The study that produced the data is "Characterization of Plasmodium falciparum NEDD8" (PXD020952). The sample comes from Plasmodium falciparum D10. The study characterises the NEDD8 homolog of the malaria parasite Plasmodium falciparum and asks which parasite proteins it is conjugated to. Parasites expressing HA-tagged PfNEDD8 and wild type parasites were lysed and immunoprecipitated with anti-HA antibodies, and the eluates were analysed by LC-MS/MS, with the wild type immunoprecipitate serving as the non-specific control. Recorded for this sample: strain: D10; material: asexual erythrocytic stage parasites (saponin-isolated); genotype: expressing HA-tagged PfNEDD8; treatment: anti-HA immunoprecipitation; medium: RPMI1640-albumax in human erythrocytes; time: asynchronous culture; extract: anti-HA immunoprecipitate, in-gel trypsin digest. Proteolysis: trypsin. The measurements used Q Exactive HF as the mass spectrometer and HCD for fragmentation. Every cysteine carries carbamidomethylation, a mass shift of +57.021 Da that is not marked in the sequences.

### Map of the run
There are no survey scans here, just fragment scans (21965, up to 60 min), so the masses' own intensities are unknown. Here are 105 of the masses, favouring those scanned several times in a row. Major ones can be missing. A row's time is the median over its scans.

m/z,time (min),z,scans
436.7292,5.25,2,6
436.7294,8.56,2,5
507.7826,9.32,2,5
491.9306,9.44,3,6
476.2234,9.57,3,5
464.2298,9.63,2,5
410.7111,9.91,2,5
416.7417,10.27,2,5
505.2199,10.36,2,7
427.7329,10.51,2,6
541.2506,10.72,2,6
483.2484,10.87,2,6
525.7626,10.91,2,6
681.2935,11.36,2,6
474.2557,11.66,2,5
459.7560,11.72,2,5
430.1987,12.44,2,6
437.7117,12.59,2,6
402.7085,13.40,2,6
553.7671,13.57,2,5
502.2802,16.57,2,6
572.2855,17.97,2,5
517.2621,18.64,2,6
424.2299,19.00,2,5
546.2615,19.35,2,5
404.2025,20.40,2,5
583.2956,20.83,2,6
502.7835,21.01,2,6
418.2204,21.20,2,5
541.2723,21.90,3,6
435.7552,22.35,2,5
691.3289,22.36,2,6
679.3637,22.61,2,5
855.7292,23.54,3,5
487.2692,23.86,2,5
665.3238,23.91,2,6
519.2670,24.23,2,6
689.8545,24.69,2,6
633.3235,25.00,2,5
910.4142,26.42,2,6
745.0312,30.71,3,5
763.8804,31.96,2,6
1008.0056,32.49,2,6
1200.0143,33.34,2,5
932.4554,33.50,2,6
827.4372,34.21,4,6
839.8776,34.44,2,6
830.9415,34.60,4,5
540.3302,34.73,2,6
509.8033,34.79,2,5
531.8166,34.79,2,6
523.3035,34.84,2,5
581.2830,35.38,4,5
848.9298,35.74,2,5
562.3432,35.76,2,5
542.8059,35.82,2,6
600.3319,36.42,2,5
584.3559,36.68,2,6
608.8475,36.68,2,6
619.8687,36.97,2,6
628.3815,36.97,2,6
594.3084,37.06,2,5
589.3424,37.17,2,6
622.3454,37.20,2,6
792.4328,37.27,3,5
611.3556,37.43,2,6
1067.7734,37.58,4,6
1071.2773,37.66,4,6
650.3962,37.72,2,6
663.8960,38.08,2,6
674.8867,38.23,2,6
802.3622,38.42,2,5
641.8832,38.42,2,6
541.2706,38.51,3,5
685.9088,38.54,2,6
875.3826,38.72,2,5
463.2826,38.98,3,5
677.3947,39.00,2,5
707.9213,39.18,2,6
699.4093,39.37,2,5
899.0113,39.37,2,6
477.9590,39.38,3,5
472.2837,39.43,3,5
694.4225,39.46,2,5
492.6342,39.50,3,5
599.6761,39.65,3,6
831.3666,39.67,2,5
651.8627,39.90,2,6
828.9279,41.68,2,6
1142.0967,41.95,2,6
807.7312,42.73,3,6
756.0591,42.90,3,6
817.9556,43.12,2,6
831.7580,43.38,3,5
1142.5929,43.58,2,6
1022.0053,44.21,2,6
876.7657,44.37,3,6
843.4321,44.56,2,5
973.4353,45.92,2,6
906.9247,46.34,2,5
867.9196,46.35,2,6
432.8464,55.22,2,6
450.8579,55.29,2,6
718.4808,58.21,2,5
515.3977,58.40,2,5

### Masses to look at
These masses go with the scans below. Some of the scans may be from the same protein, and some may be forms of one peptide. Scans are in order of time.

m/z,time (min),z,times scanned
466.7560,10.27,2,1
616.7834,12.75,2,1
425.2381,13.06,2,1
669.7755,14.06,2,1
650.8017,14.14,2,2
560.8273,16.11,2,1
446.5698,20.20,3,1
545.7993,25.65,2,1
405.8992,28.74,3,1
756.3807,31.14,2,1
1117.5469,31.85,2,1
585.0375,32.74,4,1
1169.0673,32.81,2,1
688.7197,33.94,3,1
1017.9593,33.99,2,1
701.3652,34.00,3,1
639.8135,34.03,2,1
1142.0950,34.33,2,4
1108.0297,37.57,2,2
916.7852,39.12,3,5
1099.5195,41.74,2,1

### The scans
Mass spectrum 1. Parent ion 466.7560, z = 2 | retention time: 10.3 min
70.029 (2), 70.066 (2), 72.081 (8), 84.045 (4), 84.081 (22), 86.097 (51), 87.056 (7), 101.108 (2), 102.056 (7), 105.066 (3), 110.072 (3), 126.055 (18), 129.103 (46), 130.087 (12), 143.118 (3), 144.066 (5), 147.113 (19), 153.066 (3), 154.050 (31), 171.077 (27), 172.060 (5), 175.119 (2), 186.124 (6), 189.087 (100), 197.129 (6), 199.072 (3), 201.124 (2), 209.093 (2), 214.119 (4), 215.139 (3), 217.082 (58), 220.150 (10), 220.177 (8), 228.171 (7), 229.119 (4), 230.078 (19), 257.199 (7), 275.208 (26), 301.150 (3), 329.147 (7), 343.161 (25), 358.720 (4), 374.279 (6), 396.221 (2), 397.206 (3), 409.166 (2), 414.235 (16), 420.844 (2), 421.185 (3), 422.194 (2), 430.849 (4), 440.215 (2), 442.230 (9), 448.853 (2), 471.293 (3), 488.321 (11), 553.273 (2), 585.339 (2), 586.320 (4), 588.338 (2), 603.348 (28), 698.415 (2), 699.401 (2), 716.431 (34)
Fragment assignments: 147.11 y1, 275.21 y2, 374.28 y3, 488.32 y4, 603.35 y5, 716.43 y6, 358.72 y6 2+, 217.08 b2, 129.10 y1-H2O, 130.09 y1-NH3, 257.20 y2-H2O, 471.29 y4-NH3, 585.34 y5-H2O, 586.32 y5-NH3, 698.42 y6-H2O, 699.40 y6-NH3, 414.24 y7-H2O 2+, 199.07 b2-H2O, 189.09 a2, 186.12 internal-NV-CO, 201.12 internal-ID-CO, 214.12 internal-NV, 228.17 internal-VK, 229.12 internal-ID, 230.08 internal-DN, 329.15 internal-DNV, 343.16 internal-IDN, 442.23 internal-IDNV, 72.08 immonium V, 84.05 immonium E-H2O, 84.08 immonium K-NH3, 86.10 immonium L/I, 87.06 immonium N, 101.11 immonium K, 102.06 immonium E
First choice: SEIDNVKK
Confidence: 99%
Runners-up: n/a

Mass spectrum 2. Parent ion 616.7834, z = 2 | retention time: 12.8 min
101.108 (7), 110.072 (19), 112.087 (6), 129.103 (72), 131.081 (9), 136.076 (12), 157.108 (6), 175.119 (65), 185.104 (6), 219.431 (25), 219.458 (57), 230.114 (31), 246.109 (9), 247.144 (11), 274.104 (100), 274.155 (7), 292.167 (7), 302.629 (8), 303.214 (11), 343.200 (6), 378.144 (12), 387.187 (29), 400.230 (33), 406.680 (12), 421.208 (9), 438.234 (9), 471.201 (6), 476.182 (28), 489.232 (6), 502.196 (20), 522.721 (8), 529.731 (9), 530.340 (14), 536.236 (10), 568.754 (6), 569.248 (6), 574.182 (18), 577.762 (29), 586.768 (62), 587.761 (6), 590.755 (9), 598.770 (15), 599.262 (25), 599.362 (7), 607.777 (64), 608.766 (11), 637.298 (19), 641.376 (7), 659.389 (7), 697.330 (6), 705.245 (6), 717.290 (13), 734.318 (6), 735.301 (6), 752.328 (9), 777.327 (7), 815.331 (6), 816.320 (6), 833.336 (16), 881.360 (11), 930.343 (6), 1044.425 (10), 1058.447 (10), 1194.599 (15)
Fragment assignments: 175.12 y1, 303.21 y2, 530.34 y4, 659.39 y5, 406.68 y6 2+, 471.20 y7 2+, 292.17 b2, 421.21 b3, 574.18 b4, 816.32 b6, 930.34 b7, 1058.45 b8, 529.73 b8 2+, 157.11 y1-H2O, 400.23 y3-NH3, 641.38 y5-H2O, 274.16 b2-H2O, 101.11 a1, 607.78 parent-H2O 2+, 112.09 immonium R-NH3, 136.08 immonium Y
First choice: KYEDEINKR plus a calcium ion in place of two protons (+37.947 Da), site not determined
Confidence: 90%
Runners-up: n/a

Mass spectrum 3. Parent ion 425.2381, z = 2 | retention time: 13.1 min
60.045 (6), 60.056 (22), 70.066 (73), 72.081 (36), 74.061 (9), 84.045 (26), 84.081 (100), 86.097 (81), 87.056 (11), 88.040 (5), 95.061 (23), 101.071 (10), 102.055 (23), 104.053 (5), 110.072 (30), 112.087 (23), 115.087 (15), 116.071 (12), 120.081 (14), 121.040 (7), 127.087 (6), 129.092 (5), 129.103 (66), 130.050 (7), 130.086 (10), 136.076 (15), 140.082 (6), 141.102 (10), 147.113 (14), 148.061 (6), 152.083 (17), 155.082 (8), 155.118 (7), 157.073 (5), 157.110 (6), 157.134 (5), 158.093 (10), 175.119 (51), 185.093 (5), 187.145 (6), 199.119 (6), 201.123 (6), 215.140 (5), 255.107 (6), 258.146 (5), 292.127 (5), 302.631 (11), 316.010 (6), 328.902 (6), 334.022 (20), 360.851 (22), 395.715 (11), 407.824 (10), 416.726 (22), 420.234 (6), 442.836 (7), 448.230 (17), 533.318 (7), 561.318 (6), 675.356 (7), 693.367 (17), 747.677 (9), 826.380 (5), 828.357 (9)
Fragment assignments: 175.12 y1, 693.37 y6, 448.23 b4, 561.32 b5, 675.36 b6, 157.11 y1-H2O, 158.09 y1-NH3, 420.23 a4, 533.32 a5, 416.73 parent-NH3 2+, 292.13 internal-SGF, 60.05 immonium S, 86.10 immonium L/I, 87.06 immonium N, 112.09 immonium R-NH3, 120.08 immonium F
First choice: RSGFINR
Confidence: 90%
Runners-up: n/a

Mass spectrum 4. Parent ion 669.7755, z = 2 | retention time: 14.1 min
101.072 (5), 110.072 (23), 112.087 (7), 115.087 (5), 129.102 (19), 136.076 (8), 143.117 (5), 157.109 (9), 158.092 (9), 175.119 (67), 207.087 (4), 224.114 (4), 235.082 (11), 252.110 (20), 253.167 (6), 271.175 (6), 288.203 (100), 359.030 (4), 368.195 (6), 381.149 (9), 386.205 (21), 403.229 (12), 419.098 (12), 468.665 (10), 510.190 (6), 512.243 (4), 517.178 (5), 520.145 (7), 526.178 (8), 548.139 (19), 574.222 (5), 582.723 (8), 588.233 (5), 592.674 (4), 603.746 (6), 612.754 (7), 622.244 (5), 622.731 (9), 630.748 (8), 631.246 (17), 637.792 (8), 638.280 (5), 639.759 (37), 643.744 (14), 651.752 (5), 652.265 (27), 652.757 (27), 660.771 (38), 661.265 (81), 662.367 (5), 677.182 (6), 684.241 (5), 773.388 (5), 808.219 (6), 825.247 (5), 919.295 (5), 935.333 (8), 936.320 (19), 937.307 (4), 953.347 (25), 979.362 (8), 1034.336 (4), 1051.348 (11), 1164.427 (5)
Fragment assignments: 175.12 y1, 288.20 y2, 403.23 y3, 662.37 y5, 612.75 y9 2+, 252.11 b2, 419.10 b3, 548.14 b4, 677.18 b5, 808.22 b6, 936.32 b7, 468.67 b7 2+, 1051.35 b8, 526.18 b8 2+, 1164.43 b9, 582.72 b9 2+, 157.11 y1-H2O, 158.09 y1-NH3, 271.18 y2-NH3, 386.21 y3-NH3, 603.75 y9-H2O 2+, 235.08 b2-NH3, 919.30 b7-NH3, 224.11 a2, 520.15 a4, 660.77 parent-H2O 2+, 661.27 parent-NH3 2+, 110.07 immonium H, 112.09 immonium R-NH3
First choice: NHEEEMKDLR + a calcium ion in place of two protons (+37.947 Da) (site open)
Confidence: 90%
Runners-up: n/a

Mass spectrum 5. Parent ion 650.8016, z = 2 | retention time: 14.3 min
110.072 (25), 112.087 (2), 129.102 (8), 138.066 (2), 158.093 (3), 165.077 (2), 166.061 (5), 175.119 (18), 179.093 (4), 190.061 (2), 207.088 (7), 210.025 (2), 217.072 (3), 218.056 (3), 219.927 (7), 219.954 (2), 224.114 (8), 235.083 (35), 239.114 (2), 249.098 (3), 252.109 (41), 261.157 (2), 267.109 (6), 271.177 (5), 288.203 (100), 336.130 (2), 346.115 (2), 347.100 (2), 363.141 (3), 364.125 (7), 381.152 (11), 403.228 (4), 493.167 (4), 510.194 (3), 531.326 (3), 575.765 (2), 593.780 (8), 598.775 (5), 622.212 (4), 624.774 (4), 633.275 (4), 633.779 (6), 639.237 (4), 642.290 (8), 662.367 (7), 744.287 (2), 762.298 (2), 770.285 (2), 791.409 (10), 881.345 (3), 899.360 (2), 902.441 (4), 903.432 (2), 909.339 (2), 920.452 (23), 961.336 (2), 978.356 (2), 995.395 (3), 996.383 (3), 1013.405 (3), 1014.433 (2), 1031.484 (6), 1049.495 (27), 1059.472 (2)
Compared with scan 4, this peptide measures about 37.95 Da lighter. Recurring here: that scan's b2, y1, y2, y3 and y5. Moved by the same mass: that scan's b3 to 381.15, b4 to 510.19, b5 to 639.24, b6 to 770.29, b8 to 1013.41.
Fragment assignments: 175.12 y1, 288.20 y2, 403.23 y3, 531.33 y4, 662.37 y5, 791.41 y6, 920.45 y7, 1049.50 y8, 593.78 y9 2+, 252.11 b2, 381.15 b3, 510.19 b4, 639.24 b5, 770.29 b6, 1013.41 b8, 158.09 y1-NH3, 271.18 y2-NH3, 902.44 y7-H2O, 903.43 y7-NH3, 1031.48 y8-H2O, 235.08 b2-NH3, 363.14 b3-H2O, 364.13 b3-NH3, 493.17 b4-NH3, 622.21 b5-NH3, 881.35 b7-NH3, 995.40 b8-H2O, 224.11 a2, 642.29 parent-NH3 2+, 239.11 internal-HE-CO, 249.10 internal-HE-H2O, 267.11 internal-HE, 110.07 immonium H, 112.09 immonium R-NH3
First choice: NHEEEMKDLR
Confidence: 99%
Runners-up: n/a

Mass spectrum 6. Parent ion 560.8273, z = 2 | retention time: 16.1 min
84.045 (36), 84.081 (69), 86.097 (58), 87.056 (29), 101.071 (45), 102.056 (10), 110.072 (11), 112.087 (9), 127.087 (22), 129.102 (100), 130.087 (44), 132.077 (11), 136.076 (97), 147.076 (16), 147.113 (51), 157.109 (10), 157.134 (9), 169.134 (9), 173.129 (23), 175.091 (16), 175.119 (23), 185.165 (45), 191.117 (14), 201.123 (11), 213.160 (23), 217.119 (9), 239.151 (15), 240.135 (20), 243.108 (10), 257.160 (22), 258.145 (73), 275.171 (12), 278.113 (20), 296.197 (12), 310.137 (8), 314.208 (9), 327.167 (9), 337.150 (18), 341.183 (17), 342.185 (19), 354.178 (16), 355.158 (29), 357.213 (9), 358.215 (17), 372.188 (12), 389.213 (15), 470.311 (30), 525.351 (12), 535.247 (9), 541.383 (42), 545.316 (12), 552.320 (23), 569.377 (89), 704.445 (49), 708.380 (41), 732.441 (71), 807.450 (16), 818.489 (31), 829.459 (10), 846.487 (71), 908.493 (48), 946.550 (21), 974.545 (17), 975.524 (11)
Fragment assignments: 147.11 y1, 275.17 y2, 389.21 y3, 470.31 b4, 569.38 b5, 732.44 b6, 846.49 b7, 974.55 b8, 129.10 y1-H2O, 130.09 y1-NH3, 257.16 y2-H2O, 258.15 y2-NH3, 372.19 y3-NH3, 535.25 y4-NH3, 239.15 b2-NH3, 358.22 b6-NH3 2+, 829.46 b7-NH3, 541.38 a5, 704.45 a6, 818.49 a7, 946.55 a8, 552.32 parent-NH3 2+, 173.13 internal-TV-CO, 185.17 internal-VL-CO, 201.12 internal-TV, 213.16 internal-VL, 243.11 internal-NQ, 278.11 internal-YN, 296.20 internal-VLT-H2O, 314.21 internal-VLT, 84.05 immonium Q-NH3, 84.08 immonium K-NH3, 86.10 immonium L/I, 87.06 immonium N, 101.07 immonium Q, 112.09 immonium R-NH3, 136.08 immonium Y
First choice: RVLTVYNQK
Confidence: 99%
Runners-up: n/a

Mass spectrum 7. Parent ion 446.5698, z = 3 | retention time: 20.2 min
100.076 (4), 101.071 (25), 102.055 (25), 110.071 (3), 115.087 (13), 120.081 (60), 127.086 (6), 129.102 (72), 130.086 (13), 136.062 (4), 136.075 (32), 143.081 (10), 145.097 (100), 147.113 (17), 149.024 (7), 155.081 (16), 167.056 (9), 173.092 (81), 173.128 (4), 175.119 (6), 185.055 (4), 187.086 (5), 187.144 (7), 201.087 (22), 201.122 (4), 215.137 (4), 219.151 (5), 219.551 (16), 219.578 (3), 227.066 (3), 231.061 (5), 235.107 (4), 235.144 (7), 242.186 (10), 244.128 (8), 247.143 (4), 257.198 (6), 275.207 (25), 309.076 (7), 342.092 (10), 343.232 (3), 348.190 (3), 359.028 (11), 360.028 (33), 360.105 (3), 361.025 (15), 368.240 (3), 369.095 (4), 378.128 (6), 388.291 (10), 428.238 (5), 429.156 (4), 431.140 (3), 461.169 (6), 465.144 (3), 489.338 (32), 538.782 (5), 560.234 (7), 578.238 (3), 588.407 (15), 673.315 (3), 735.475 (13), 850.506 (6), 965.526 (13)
Fragment assignments: 147.11 y1, 850.51 y7, 965.53 y8, 244.13 b2, 187.09 b3 2+, 538.78 b9 2+, 129.10 y1-H2O, 130.09 y1-NH3, 102.06 immonium E, 136.08 immonium Y
First choice: DKEDIKIYADK
Confidence: 55%
Runners-up: n/a
Probable second peptide in the scan: TAAENDFVTLKK (3+), giving 173.09 b2, 275.21 y2, 388.29 y3, 489.34 y4, 588.41 y5, 735.48 y6

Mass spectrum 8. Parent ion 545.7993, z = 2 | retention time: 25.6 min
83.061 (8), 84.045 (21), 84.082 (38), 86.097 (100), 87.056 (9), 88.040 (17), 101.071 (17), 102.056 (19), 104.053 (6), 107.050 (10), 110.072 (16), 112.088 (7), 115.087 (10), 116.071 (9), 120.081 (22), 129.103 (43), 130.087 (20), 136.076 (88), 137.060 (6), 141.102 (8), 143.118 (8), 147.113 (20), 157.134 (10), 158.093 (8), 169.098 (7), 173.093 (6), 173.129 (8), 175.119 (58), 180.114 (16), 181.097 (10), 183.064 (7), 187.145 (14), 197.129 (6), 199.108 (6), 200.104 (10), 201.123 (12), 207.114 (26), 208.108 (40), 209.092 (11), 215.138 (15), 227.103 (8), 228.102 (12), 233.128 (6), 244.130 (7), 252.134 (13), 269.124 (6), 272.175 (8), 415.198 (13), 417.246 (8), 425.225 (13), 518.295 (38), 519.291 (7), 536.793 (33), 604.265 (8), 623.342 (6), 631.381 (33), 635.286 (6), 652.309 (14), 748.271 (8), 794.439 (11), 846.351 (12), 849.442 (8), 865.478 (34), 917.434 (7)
Fragment assignments: 175.12 y1, 417.25 y3, 518.30 y4, 631.38 y5, 794.44 y6, 865.48 y7, 158.09 y1-NH3, 208.11 b2-H2O, 209.09 b2-NH3, 101.07 a1, 536.79 parent-H2O 2+, 141.10 internal-PA-CO, 169.10 internal-PA, 187.15 internal-LT-CO, 197.13 internal-LT-H2O, 215.14 internal-LT, 84.05 immonium E-H2O, 86.10 immonium L/I, 102.06 immonium E, 112.09 immonium R-NH3, 136.08 immonium Y
First choice: QPAYLTLER
Confidence: 99%
Runners-up: n/a

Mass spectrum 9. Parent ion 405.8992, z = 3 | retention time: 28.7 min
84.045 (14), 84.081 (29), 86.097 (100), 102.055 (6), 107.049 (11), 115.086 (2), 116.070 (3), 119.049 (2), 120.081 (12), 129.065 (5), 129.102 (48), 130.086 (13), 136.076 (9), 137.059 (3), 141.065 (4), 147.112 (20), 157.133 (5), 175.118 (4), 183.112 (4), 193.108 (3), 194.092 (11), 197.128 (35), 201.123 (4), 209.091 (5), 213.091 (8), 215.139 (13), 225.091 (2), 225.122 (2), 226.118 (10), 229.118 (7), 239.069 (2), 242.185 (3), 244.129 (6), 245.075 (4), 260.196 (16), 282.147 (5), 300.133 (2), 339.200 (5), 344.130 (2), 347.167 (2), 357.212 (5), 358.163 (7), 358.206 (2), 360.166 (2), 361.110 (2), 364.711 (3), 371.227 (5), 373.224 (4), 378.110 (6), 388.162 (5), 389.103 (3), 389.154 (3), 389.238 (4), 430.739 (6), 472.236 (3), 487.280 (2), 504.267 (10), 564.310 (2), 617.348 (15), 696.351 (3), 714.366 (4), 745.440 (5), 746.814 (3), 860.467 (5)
Fragment assignments: 147.11 y1, 260.20 y2, 389.24 y3, 504.27 y4, 617.35 y5, 745.44 y6, 373.22 y6 2+, 860.47 y7, 430.74 y7 2+, 487.28 y8 2+, 129.10 y1-H2O, 130.09 y1-NH3, 242.19 y2-H2O, 371.23 y3-H2O, 364.71 y6-NH3 2+, 225.12 b2-H2O, 102.06 a1, 215.14 a2, 201.12 internal-LD-CO, 229.12 internal-LD, 244.13 internal-DK, 245.08 internal-DE, 357.21 internal-LDK, 358.16 internal-LDE, 472.24 internal-DKLD, 84.05 immonium E-H2O, 84.08 immonium K-NH3, 86.10 immonium L/I
First choice: ELLDKLDELK
Confidence: 99%
Runners-up: n/a

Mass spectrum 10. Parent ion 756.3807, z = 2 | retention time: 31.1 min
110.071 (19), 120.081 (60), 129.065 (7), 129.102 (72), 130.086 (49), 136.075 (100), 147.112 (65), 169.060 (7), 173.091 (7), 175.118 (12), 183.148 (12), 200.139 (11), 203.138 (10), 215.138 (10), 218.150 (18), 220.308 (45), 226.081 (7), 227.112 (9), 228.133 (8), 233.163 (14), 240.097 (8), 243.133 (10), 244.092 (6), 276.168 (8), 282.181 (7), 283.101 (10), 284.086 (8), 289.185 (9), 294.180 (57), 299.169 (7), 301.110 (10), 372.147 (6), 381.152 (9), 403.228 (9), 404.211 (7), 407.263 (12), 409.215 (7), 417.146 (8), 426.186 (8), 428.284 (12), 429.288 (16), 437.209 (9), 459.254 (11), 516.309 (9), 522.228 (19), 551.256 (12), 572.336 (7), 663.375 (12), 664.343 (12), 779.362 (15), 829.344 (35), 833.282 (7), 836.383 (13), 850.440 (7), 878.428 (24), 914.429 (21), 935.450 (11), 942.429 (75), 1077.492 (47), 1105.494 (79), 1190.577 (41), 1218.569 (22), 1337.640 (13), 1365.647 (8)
Fragment assignments: 147.11 y1, 294.18 y2, 407.26 y3, 522.23 b4, 829.34 b7, 942.43 b8, 1105.49 b9, 1218.57 b10, 1365.65 b11, 129.10 y1-H2O, 130.09 y1-NH3, 276.17 y2-H2O, 227.11 b2-NH3, 914.43 a8, 1077.49 a9, 1190.58 a10, 1337.64 a11, 120.08 immonium F, 136.08 immonium Y
First choice: SRYDSYGLYIFK
Confidence: 99%
Runners-up: n/a

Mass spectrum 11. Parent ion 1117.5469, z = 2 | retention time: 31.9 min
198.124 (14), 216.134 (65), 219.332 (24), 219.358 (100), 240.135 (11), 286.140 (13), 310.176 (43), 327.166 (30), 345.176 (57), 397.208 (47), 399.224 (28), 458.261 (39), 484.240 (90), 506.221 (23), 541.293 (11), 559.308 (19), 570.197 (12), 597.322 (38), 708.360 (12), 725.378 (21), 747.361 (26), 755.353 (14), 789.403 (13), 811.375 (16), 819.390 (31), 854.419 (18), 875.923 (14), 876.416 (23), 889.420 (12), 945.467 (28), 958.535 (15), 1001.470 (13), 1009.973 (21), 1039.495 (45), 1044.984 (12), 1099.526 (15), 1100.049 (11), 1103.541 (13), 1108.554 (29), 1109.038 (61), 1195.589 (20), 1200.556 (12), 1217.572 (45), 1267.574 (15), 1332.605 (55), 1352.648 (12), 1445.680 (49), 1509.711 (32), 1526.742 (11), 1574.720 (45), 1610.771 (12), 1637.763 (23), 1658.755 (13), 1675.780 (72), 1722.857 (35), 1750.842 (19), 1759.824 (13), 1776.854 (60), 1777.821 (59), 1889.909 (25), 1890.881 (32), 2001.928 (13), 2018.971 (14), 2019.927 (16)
Fragment assignments: 310.18 y2, 397.21 y3, 484.24 y4, 597.32 y5, 725.38 y6, 854.42 y7, 1195.59 y10, 1332.61 y11, 1445.68 y12, 1574.72 y13, 1675.78 y14, 1889.91 y16, 945.47 y16 2+, 2018.97 y17, 1009.97 y17 2+, 216.13 b2, 345.18 b3, 458.26 b4, 559.31 b5, 789.40 b7, 1039.50 b9, 1267.57 b11, 1509.71 b13, 755.35 b13 2+, 1637.76 b14, 819.39 b14 2+, 1750.84 b15, 875.92 b15 2+, 708.36 y6-NH3, 1658.76 y14-NH3, 2001.93 y17-NH3, 1001.47 y17-NH3 2+, 198.12 b2-H2O, 327.17 b3-H2O, 541.29 b5-H2O, 1722.86 a15, 1109.04 parent-NH3 2+
First choice: SKELTTEIDNNIEQISSYK, carrying a sodium ion in place of a proton (+21.982 Da) at an undetermined site
Confidence: 90%
Runners-up: n/a

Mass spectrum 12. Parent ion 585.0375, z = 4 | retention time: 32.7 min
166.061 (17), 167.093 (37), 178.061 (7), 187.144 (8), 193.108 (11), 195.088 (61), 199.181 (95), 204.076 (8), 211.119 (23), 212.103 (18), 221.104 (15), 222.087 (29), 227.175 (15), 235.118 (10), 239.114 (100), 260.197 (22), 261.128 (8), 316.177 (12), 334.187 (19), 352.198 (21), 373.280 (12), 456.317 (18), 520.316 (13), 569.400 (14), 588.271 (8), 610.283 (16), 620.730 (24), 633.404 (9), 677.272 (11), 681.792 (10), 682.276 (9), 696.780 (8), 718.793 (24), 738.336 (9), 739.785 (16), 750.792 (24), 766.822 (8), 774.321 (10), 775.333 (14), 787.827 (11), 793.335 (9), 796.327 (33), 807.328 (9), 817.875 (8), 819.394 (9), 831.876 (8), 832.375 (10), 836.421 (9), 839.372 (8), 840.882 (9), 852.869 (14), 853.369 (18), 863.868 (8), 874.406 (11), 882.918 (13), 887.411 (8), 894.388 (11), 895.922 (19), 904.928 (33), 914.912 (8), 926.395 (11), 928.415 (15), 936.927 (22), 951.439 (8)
Fragment assignments: 260.20 y2, 373.28 y3, 187.14 y3 2+, 520.32 y4, 633.40 y5, 936.93 y16 2+, 227.18 b2, 852.87 b15 2+, 456.32 y4-CH4SO, 569.40 y5-CH4SO, 836.42 y7-CH4SO, 904.93 y16-CH4SO 2+, 928.42 y16-NH3 2+, 199.18 a2, 334.19 internal-ITH-H2O, 352.20 internal-ITH, 853.37 b15 2+ isotope
First choice: IITHPNFNGNTLDNDIM[Oxidation]LIK with a calcium ion in place of two protons (+37.947 Da) (unlocalised)
Confidence: 40%
Runners-up: n/a

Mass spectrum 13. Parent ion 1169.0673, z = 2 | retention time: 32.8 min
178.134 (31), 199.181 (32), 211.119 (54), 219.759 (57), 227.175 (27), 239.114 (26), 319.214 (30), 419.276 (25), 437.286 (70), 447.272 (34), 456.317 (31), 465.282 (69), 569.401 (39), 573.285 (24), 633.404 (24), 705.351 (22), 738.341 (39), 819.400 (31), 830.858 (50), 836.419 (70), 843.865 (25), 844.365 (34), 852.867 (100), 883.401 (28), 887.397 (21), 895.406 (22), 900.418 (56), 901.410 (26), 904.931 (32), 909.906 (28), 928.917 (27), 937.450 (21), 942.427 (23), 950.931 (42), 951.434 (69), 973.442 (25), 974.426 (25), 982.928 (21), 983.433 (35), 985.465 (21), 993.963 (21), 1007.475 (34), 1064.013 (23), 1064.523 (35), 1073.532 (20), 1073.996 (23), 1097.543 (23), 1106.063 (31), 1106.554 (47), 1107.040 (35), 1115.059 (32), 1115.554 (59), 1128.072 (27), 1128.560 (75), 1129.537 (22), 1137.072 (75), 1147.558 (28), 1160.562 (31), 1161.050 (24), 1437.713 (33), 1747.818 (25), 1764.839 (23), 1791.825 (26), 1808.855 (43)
Fragment assignments: 633.40 y5, 900.42 y7, 1128.56 y9, 227.18 b2, 465.28 b4, 1437.71 b13, 852.87 b15 2+, 982.93 b17 2+, 456.32 y4-CH4SO, 569.40 y5-CH4SO, 883.40 y7-NH3, 1808.86 y16-CH4SO, 447.27 b4-H2O, 843.87 b15-H2O 2+, 844.37 b15-NH3 2+, 974.43 b17-NH3 2+, 199.18 a2, 437.29 a4, 1137.07 parent-CH4SO 2+, 1160.56 parent-NH3 2+, 983.43 b17 2+ isotope
First choice: IITHPNFNGNTLDNDIM[Oxidation]LIK + a potassium ion in place of a proton (+37.956 Da) (site open)
Confidence: 40%
Runners-up: n/a

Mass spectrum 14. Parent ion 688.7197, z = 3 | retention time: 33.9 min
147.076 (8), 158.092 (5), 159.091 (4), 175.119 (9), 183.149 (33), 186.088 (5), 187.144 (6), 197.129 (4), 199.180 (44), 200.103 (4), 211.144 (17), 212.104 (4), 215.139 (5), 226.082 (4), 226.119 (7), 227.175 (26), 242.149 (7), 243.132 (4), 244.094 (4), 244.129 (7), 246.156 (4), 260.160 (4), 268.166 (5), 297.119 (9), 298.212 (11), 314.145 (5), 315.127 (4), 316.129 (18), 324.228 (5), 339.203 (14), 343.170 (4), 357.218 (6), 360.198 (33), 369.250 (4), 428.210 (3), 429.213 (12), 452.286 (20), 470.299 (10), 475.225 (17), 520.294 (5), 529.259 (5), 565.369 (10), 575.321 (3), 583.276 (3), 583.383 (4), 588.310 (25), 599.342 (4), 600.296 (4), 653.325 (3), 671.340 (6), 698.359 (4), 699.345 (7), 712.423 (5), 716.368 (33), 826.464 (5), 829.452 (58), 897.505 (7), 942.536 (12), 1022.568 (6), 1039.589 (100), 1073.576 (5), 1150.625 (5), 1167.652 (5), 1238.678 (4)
Fragment assignments: 175.12 y1, 246.16 y2, 360.20 y3, 475.23 y4, 588.31 y5, 716.37 y6, 829.45 y7, 942.54 y8, 1039.59 y9, 520.29 y9 2+, 1167.65 y10, 1238.68 y11, 227.18 b2, 298.21 b3, 369.25 b4, 470.30 b5, 583.38 b6, 712.42 b7, 826.46 b8, 897.51 b9, 158.09 y1-NH3, 343.17 y3-NH3, 698.36 y6-H2O, 699.35 y6-NH3, 1022.57 y9-NH3, 1150.63 y10-NH3, 575.32 y10-H2O 2+, 452.29 b5-H2O, 565.37 b6-H2O, 199.18 a2, 183.15 internal-PI-CO, 186.09 internal-NA, 187.14 internal-TI-CO, 197.13 internal-TI-H2O, 200.10 internal-AQ, 211.14 internal-PI, 215.14 internal-TI, 226.08 internal-EN-H2O, 226.12 internal-QP, 242.15 internal-LQ, 243.13 internal-IE, 244.09 internal-EN, 244.13 internal-AAT, 297.12 internal-ENA-H2O, 314.15 internal-NAQ, 315.13 internal-ENA, 324.23 internal-PIL, 339.20 internal-QPI, 428.21 internal-IENA
First choice: IIAATIENAQPILQIDNAR
Confidence: 99%
Runners-up: n/a

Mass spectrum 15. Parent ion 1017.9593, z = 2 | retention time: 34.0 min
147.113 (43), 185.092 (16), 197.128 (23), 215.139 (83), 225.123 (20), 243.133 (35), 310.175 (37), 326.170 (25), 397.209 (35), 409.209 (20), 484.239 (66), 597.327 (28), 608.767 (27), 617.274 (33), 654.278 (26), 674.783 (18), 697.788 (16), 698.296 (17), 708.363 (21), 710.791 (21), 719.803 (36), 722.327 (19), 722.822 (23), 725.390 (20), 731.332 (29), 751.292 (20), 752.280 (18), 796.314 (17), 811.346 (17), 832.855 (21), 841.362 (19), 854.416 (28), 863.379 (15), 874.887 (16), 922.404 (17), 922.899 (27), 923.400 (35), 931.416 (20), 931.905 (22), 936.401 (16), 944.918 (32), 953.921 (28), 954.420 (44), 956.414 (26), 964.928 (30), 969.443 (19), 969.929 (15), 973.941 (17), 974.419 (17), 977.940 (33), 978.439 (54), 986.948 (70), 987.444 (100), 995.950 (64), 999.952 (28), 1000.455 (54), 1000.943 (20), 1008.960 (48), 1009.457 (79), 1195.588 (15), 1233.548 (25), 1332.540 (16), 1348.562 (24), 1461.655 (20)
Against scan 11, the neutral mass is about 199.18 Da lighter. Recurring here: scan 11's y2, y3, y4, y5, y6, y7 and y10.
Fragment assignments: 147.11 y1, 310.18 y2, 397.21 y3, 484.24 y4, 597.33 y5, 725.39 y6, 854.42 y7, 1195.59 y10, 1348.56 y11, 674.78 y11 2+, 1461.66 y12, 731.33 y12 2+, 243.13 b2, 708.36 y6-NH3, 722.33 y12-H2O 2+, 722.82 y12-NH3 2+, 944.92 y16-NH3 2+, 225.12 b2-H2O, 326.17 b3-H2O, 215.14 a2, 1008.96 parent-H2O 2+, 1009.46 parent-NH3 2+
First choice: ELTTEIDNNIEQISSYK with a calcium ion in place of two protons (+37.947 Da) (unlocalised)
Confidence: 90%
Runners-up: n/a

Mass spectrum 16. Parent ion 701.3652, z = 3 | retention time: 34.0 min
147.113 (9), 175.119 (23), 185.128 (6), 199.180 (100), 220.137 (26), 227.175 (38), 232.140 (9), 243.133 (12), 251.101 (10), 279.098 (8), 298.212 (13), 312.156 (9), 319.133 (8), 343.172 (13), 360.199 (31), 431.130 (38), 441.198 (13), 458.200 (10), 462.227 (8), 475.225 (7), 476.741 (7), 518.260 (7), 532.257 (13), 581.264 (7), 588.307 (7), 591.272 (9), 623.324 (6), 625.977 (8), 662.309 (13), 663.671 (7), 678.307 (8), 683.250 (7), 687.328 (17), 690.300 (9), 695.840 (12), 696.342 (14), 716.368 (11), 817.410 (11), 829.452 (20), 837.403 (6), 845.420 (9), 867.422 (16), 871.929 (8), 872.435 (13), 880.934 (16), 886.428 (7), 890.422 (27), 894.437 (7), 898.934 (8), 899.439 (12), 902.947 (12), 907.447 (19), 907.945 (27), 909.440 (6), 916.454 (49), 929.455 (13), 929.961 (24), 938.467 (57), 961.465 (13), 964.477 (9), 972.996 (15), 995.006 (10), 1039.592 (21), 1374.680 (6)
Relative to scan 14, this peptide measures about 37.94 Da heavier. Recurring here: scan 14's b3, y1, y3, y4, y5, y6, y7 and y9.
Fragment assignments: 175.12 y1, 360.20 y3, 475.23 y4, 588.31 y5, 716.37 y6, 829.45 y7, 1039.59 y9, 867.42 y15 2+, 902.95 y16 2+, 938.47 y17 2+, 625.98 y17 3+, 995.01 y18 2+, 663.67 y18 3+, 227.18 b2, 298.21 b3, 343.17 y3-NH3, 458.20 y4-NH3, 894.44 y16-NH3 2+, 929.46 y17-H2O 2+, 929.96 y17-NH3 2+, 199.18 a2, 185.13 internal-IA
First choice: IIAATIENAQPILQIDNAR with a calcium ion in place of two protons (+37.947 Da); the site is not settled
Confidence: 90%
Runners-up: n/a

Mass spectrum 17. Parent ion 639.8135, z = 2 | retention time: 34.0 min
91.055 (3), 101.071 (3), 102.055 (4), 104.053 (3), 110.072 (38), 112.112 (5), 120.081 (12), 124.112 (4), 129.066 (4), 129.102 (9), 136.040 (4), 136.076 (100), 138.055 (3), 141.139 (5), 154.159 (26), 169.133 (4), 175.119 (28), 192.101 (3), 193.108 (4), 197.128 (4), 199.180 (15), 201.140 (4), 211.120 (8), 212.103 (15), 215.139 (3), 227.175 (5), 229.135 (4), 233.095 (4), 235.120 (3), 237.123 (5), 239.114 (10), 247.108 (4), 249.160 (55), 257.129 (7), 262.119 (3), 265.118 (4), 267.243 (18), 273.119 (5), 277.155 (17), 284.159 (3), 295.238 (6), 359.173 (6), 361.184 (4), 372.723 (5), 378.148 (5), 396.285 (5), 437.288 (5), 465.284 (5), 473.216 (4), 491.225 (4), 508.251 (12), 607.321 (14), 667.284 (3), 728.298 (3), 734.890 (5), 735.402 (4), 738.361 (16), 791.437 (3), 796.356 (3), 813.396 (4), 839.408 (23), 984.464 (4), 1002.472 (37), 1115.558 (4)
Fragment assignments: 175.12 y1, 361.18 y3, 508.25 y4, 607.32 y5, 738.36 y6, 839.41 y7, 1002.47 y8, 1115.56 y9, 277.16 b2, 273.12 y2-NH3, 491.23 y4-NH3, 984.46 y8-H2O, 249.16 a2, 233.10 internal-TM, 237.12 internal-YT-CO, 247.11 internal-YT-H2O, 265.12 internal-YT, 104.05 immonium M, 120.08 immonium F, 136.08 immonium Y
First choice: YLYTMVFADR
Confidence: 99%
Runners-up: n/a

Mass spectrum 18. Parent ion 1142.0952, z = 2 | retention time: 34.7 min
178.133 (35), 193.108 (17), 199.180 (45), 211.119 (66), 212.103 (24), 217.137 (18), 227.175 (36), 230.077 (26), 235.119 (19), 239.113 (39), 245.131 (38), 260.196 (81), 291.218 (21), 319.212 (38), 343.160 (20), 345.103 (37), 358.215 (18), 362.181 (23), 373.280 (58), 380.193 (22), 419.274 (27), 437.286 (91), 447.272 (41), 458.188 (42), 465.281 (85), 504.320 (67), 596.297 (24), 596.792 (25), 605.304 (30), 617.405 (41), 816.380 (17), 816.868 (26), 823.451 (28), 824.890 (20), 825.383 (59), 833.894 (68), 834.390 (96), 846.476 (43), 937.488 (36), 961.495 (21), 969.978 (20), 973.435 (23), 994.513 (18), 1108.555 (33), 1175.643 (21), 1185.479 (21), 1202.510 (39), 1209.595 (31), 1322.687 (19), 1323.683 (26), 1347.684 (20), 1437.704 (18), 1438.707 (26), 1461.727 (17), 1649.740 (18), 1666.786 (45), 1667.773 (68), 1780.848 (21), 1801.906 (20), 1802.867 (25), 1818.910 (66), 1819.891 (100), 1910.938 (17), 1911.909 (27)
Fragment assignments: 260.20 y2, 373.28 y3, 504.32 y4, 617.41 y5, 846.48 y7, 961.50 y8, 1175.64 y10, 1818.91 y16, 227.18 b2, 465.28 b4, 823.45 b7, 937.49 b8, 994.51 b9, 1108.56 b10, 1209.60 b11, 605.30 b11 2+, 1322.69 b12, 1437.70 b13, 1666.79 b15, 833.89 b15 2+, 1801.91 y16-NH3, 969.98 y17-NH3 2+, 447.27 b4-H2O, 596.30 b11-H2O 2+, 596.79 b11-NH3 2+, 1649.74 b15-NH3, 824.89 b15-H2O 2+, 825.38 b15-NH3 2+, 199.18 a2, 437.29 a4, 211.12 internal-TH-CO, 212.10 internal-PN, 217.14 internal-IM-CO, 230.08 internal-DN, 235.12 internal-HP, 239.11 internal-TH, 245.13 internal-IM, 343.16 internal-LDN, 345.10 internal-DND, 358.22 internal-IML, 458.19 internal-LDND, 834.39 b15 2+ isotope, 1323.68 b12 isotope, 1438.71 b13 isotope
First choice: IITHPNFNGNTLDNDIMLIK
Confidence: 99%
Runners-up: n/a

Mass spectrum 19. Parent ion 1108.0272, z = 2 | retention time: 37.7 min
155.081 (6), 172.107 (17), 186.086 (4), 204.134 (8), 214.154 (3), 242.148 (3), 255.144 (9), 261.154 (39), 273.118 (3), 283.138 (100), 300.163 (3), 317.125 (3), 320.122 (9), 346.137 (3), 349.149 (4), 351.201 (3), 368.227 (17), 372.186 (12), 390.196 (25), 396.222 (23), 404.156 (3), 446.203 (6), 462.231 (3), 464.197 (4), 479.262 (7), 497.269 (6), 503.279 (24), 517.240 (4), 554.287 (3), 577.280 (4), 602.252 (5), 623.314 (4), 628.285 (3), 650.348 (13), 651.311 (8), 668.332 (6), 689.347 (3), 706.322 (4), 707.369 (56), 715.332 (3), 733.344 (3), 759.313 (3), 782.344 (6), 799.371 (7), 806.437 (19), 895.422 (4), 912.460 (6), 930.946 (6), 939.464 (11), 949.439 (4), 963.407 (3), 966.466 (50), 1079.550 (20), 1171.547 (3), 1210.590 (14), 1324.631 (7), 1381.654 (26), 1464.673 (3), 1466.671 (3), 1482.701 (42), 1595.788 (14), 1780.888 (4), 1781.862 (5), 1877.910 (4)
Fragment assignments: 204.13 y2, 261.15 y3, 390.20 y4, 503.28 y5, 650.35 y6, 707.37 y7, 806.44 y8, 966.47 y9, 1079.55 y10, 1210.59 y11, 1324.63 y12, 1381.65 y13, 1482.70 y14, 1595.79 y15, 1877.91 y18, 939.46 y18 2+, 733.34 b7, 372.19 y4-H2O, 949.44 y9-NH3, 930.95 y18-NH3 2+, 320.12 b3-H2O, 602.25 b6-H2O, 715.33 b7-H2O, 155.08 internal-PG, 186.09 internal-GQ, 214.15 internal-QI-CO, 242.15 internal-QI, 273.12 internal-TGN, 283.14 internal-PGQ, 317.13 internal-CVG, 396.22 internal-PGQI, 404.16 internal-TGNM, 446.20 internal-YPGQ, 464.20 internal-CVGF, 497.27 internal-PGQIT, 554.29 internal-PGQITG
First choice: SSYPGQITGNMICVGFLEGGK
Confidence: 99%
Runners-up: n/a

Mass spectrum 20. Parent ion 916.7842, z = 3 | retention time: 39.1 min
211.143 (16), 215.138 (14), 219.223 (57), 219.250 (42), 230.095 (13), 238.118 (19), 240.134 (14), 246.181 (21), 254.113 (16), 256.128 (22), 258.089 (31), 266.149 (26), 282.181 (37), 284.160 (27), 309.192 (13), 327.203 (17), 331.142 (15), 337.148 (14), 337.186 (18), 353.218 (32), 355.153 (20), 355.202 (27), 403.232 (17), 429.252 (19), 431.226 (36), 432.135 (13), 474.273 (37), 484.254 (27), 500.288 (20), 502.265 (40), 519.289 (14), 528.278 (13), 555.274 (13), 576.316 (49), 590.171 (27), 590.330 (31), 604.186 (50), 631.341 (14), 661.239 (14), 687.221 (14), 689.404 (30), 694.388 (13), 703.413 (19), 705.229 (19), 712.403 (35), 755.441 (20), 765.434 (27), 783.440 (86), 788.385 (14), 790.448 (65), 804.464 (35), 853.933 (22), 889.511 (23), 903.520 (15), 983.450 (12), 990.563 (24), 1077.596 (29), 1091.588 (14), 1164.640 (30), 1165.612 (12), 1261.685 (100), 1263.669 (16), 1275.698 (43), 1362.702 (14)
Fragment assignments: none
First choice: none found

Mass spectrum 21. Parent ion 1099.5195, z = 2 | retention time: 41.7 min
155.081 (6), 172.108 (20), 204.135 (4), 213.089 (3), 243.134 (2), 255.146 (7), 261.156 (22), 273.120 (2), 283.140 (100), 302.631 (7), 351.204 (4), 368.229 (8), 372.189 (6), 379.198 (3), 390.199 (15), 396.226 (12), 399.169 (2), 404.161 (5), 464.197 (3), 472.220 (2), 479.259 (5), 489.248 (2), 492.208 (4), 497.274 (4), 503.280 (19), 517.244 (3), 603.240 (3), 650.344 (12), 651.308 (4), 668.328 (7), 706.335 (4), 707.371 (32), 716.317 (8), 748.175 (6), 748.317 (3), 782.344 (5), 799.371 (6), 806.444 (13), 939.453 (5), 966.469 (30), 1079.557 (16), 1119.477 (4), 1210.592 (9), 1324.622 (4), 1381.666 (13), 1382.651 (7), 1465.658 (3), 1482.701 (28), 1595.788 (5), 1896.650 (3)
Relative to scan 19, this peptide measures about 17.02 Da lighter. Recurring here: that scan's y8, y9, y10, y11, y12, y13, y14 and y15. Moved by the same mass: scan 19's b7 to 716.32.
Fragment assignments: 204.14 y2, 261.16 y3, 390.20 y4, 503.28 y5, 650.34 y6, 707.37 y7, 806.44 y8, 966.47 y9, 1079.56 y10, 1210.59 y11, 1324.62 y12, 1381.67 y13, 1482.70 y14, 1595.79 y15, 492.21 b5, 603.24 b6, 716.32 b7, 1119.48 b11, 372.19 y4-H2O, 1465.66 y14-NH3, 799.37 b8-H2O, 155.08 internal-PG, 243.13 internal-LE, 273.12 internal-TGN, 379.20 internal-PGQ[Ammonia-loss]I, 404.16 internal-TGNM, 464.20 internal-CVGF
First choice: SSYPGQ[Ammonia-loss]ITGNMICVGFLEGGK
Confidence: 70%
Runners-up: n/a

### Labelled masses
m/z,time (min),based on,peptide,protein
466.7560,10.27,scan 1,SEIDNVKK,-
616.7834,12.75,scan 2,KYEDEINKR with a calcium ion in place of two protons (+37.947 Da) (unlocalised),-
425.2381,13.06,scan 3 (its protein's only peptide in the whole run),RSGFINR,Uncharacterized protein (O96191) (rests on one peptide)
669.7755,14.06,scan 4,"NHEEEMKDLR and a calcium ion in place of two protons (+37.947 Da), position not fixed by the fragments",-
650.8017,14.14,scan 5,NHEEEMKDLR,-
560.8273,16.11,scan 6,RVLTVYNQK,Ag15
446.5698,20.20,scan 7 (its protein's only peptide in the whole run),DKEDIKIYADK (uncertain),"Uncharacterized protein (C0H587), if the peptide is right (rests on one peptide)"
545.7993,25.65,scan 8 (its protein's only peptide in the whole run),QPAYLTLER,rabGDI (rests on one peptide)
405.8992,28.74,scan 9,ELLDKLDELK,Ag15
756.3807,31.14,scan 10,SRYDSYGLYIFK,Histone H2B (Q27717)
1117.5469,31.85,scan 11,"SKELTTEIDNNIEQISSYK plus a sodium ion in place of a proton (+21.982 Da), site not determined",-
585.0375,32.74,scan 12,IITHPNFNGNTLDNDIM[Oxidation]LIK with a calcium ion in place of two protons (+37.947 Da); the site is not settled (only a guess),"Trypsin (P00761) of Sus scrofa, a contaminant, if the peptide is right"
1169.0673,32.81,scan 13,"IITHPNFNGNTLDNDIM[Oxidation]LIK plus a potassium ion in place of a proton (+37.956 Da), site not determined (only a guess)","Trypsin (P00761) of Sus scrofa, a contaminant, if the peptide is right"
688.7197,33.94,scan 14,IIAATIENAQPILQIDNAR,-
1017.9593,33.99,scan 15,ELTTEIDNNIEQISSYK + a calcium ion in place of two protons (+37.947 Da) (site open),-
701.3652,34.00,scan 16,IIAATIENAQPILQIDNAR + a calcium ion in place of two protons (+37.947 Da) (site open),-
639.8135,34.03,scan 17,YLYTMVFADR,60S ribosomal protein L38 (Q8II62)
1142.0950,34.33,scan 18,IITHPNFNGNTLDNDIMLIK,"Trypsin (P00761) of Sus scrofa, a contaminant"
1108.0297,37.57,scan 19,SSYPGQITGNMICVGFLEGGK,"Trypsin (P00761) of Sus scrofa, a contaminant"
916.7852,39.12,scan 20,unassigned,-
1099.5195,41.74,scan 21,SSYPGQ[Ammonia-loss]ITGNMICVGFLEGGK (uncertain),"Trypsin (P00761) of Sus scrofa, a contaminant, if the peptide is right"

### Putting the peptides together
- Scans 6 and 9: 2 peptides of Ag15 protein (Ag15, Q9U935). These scans cover residues 16-25 and 55-63 of its 124 residues.
- Scans 18 and 19: 2 peptides of Trypsin (P00761, Sus scrofa), a common contaminant. These scans cover residues 78-97 and 158-178 of its 231 residues. Scans 12, 13 and 21 may belong here too.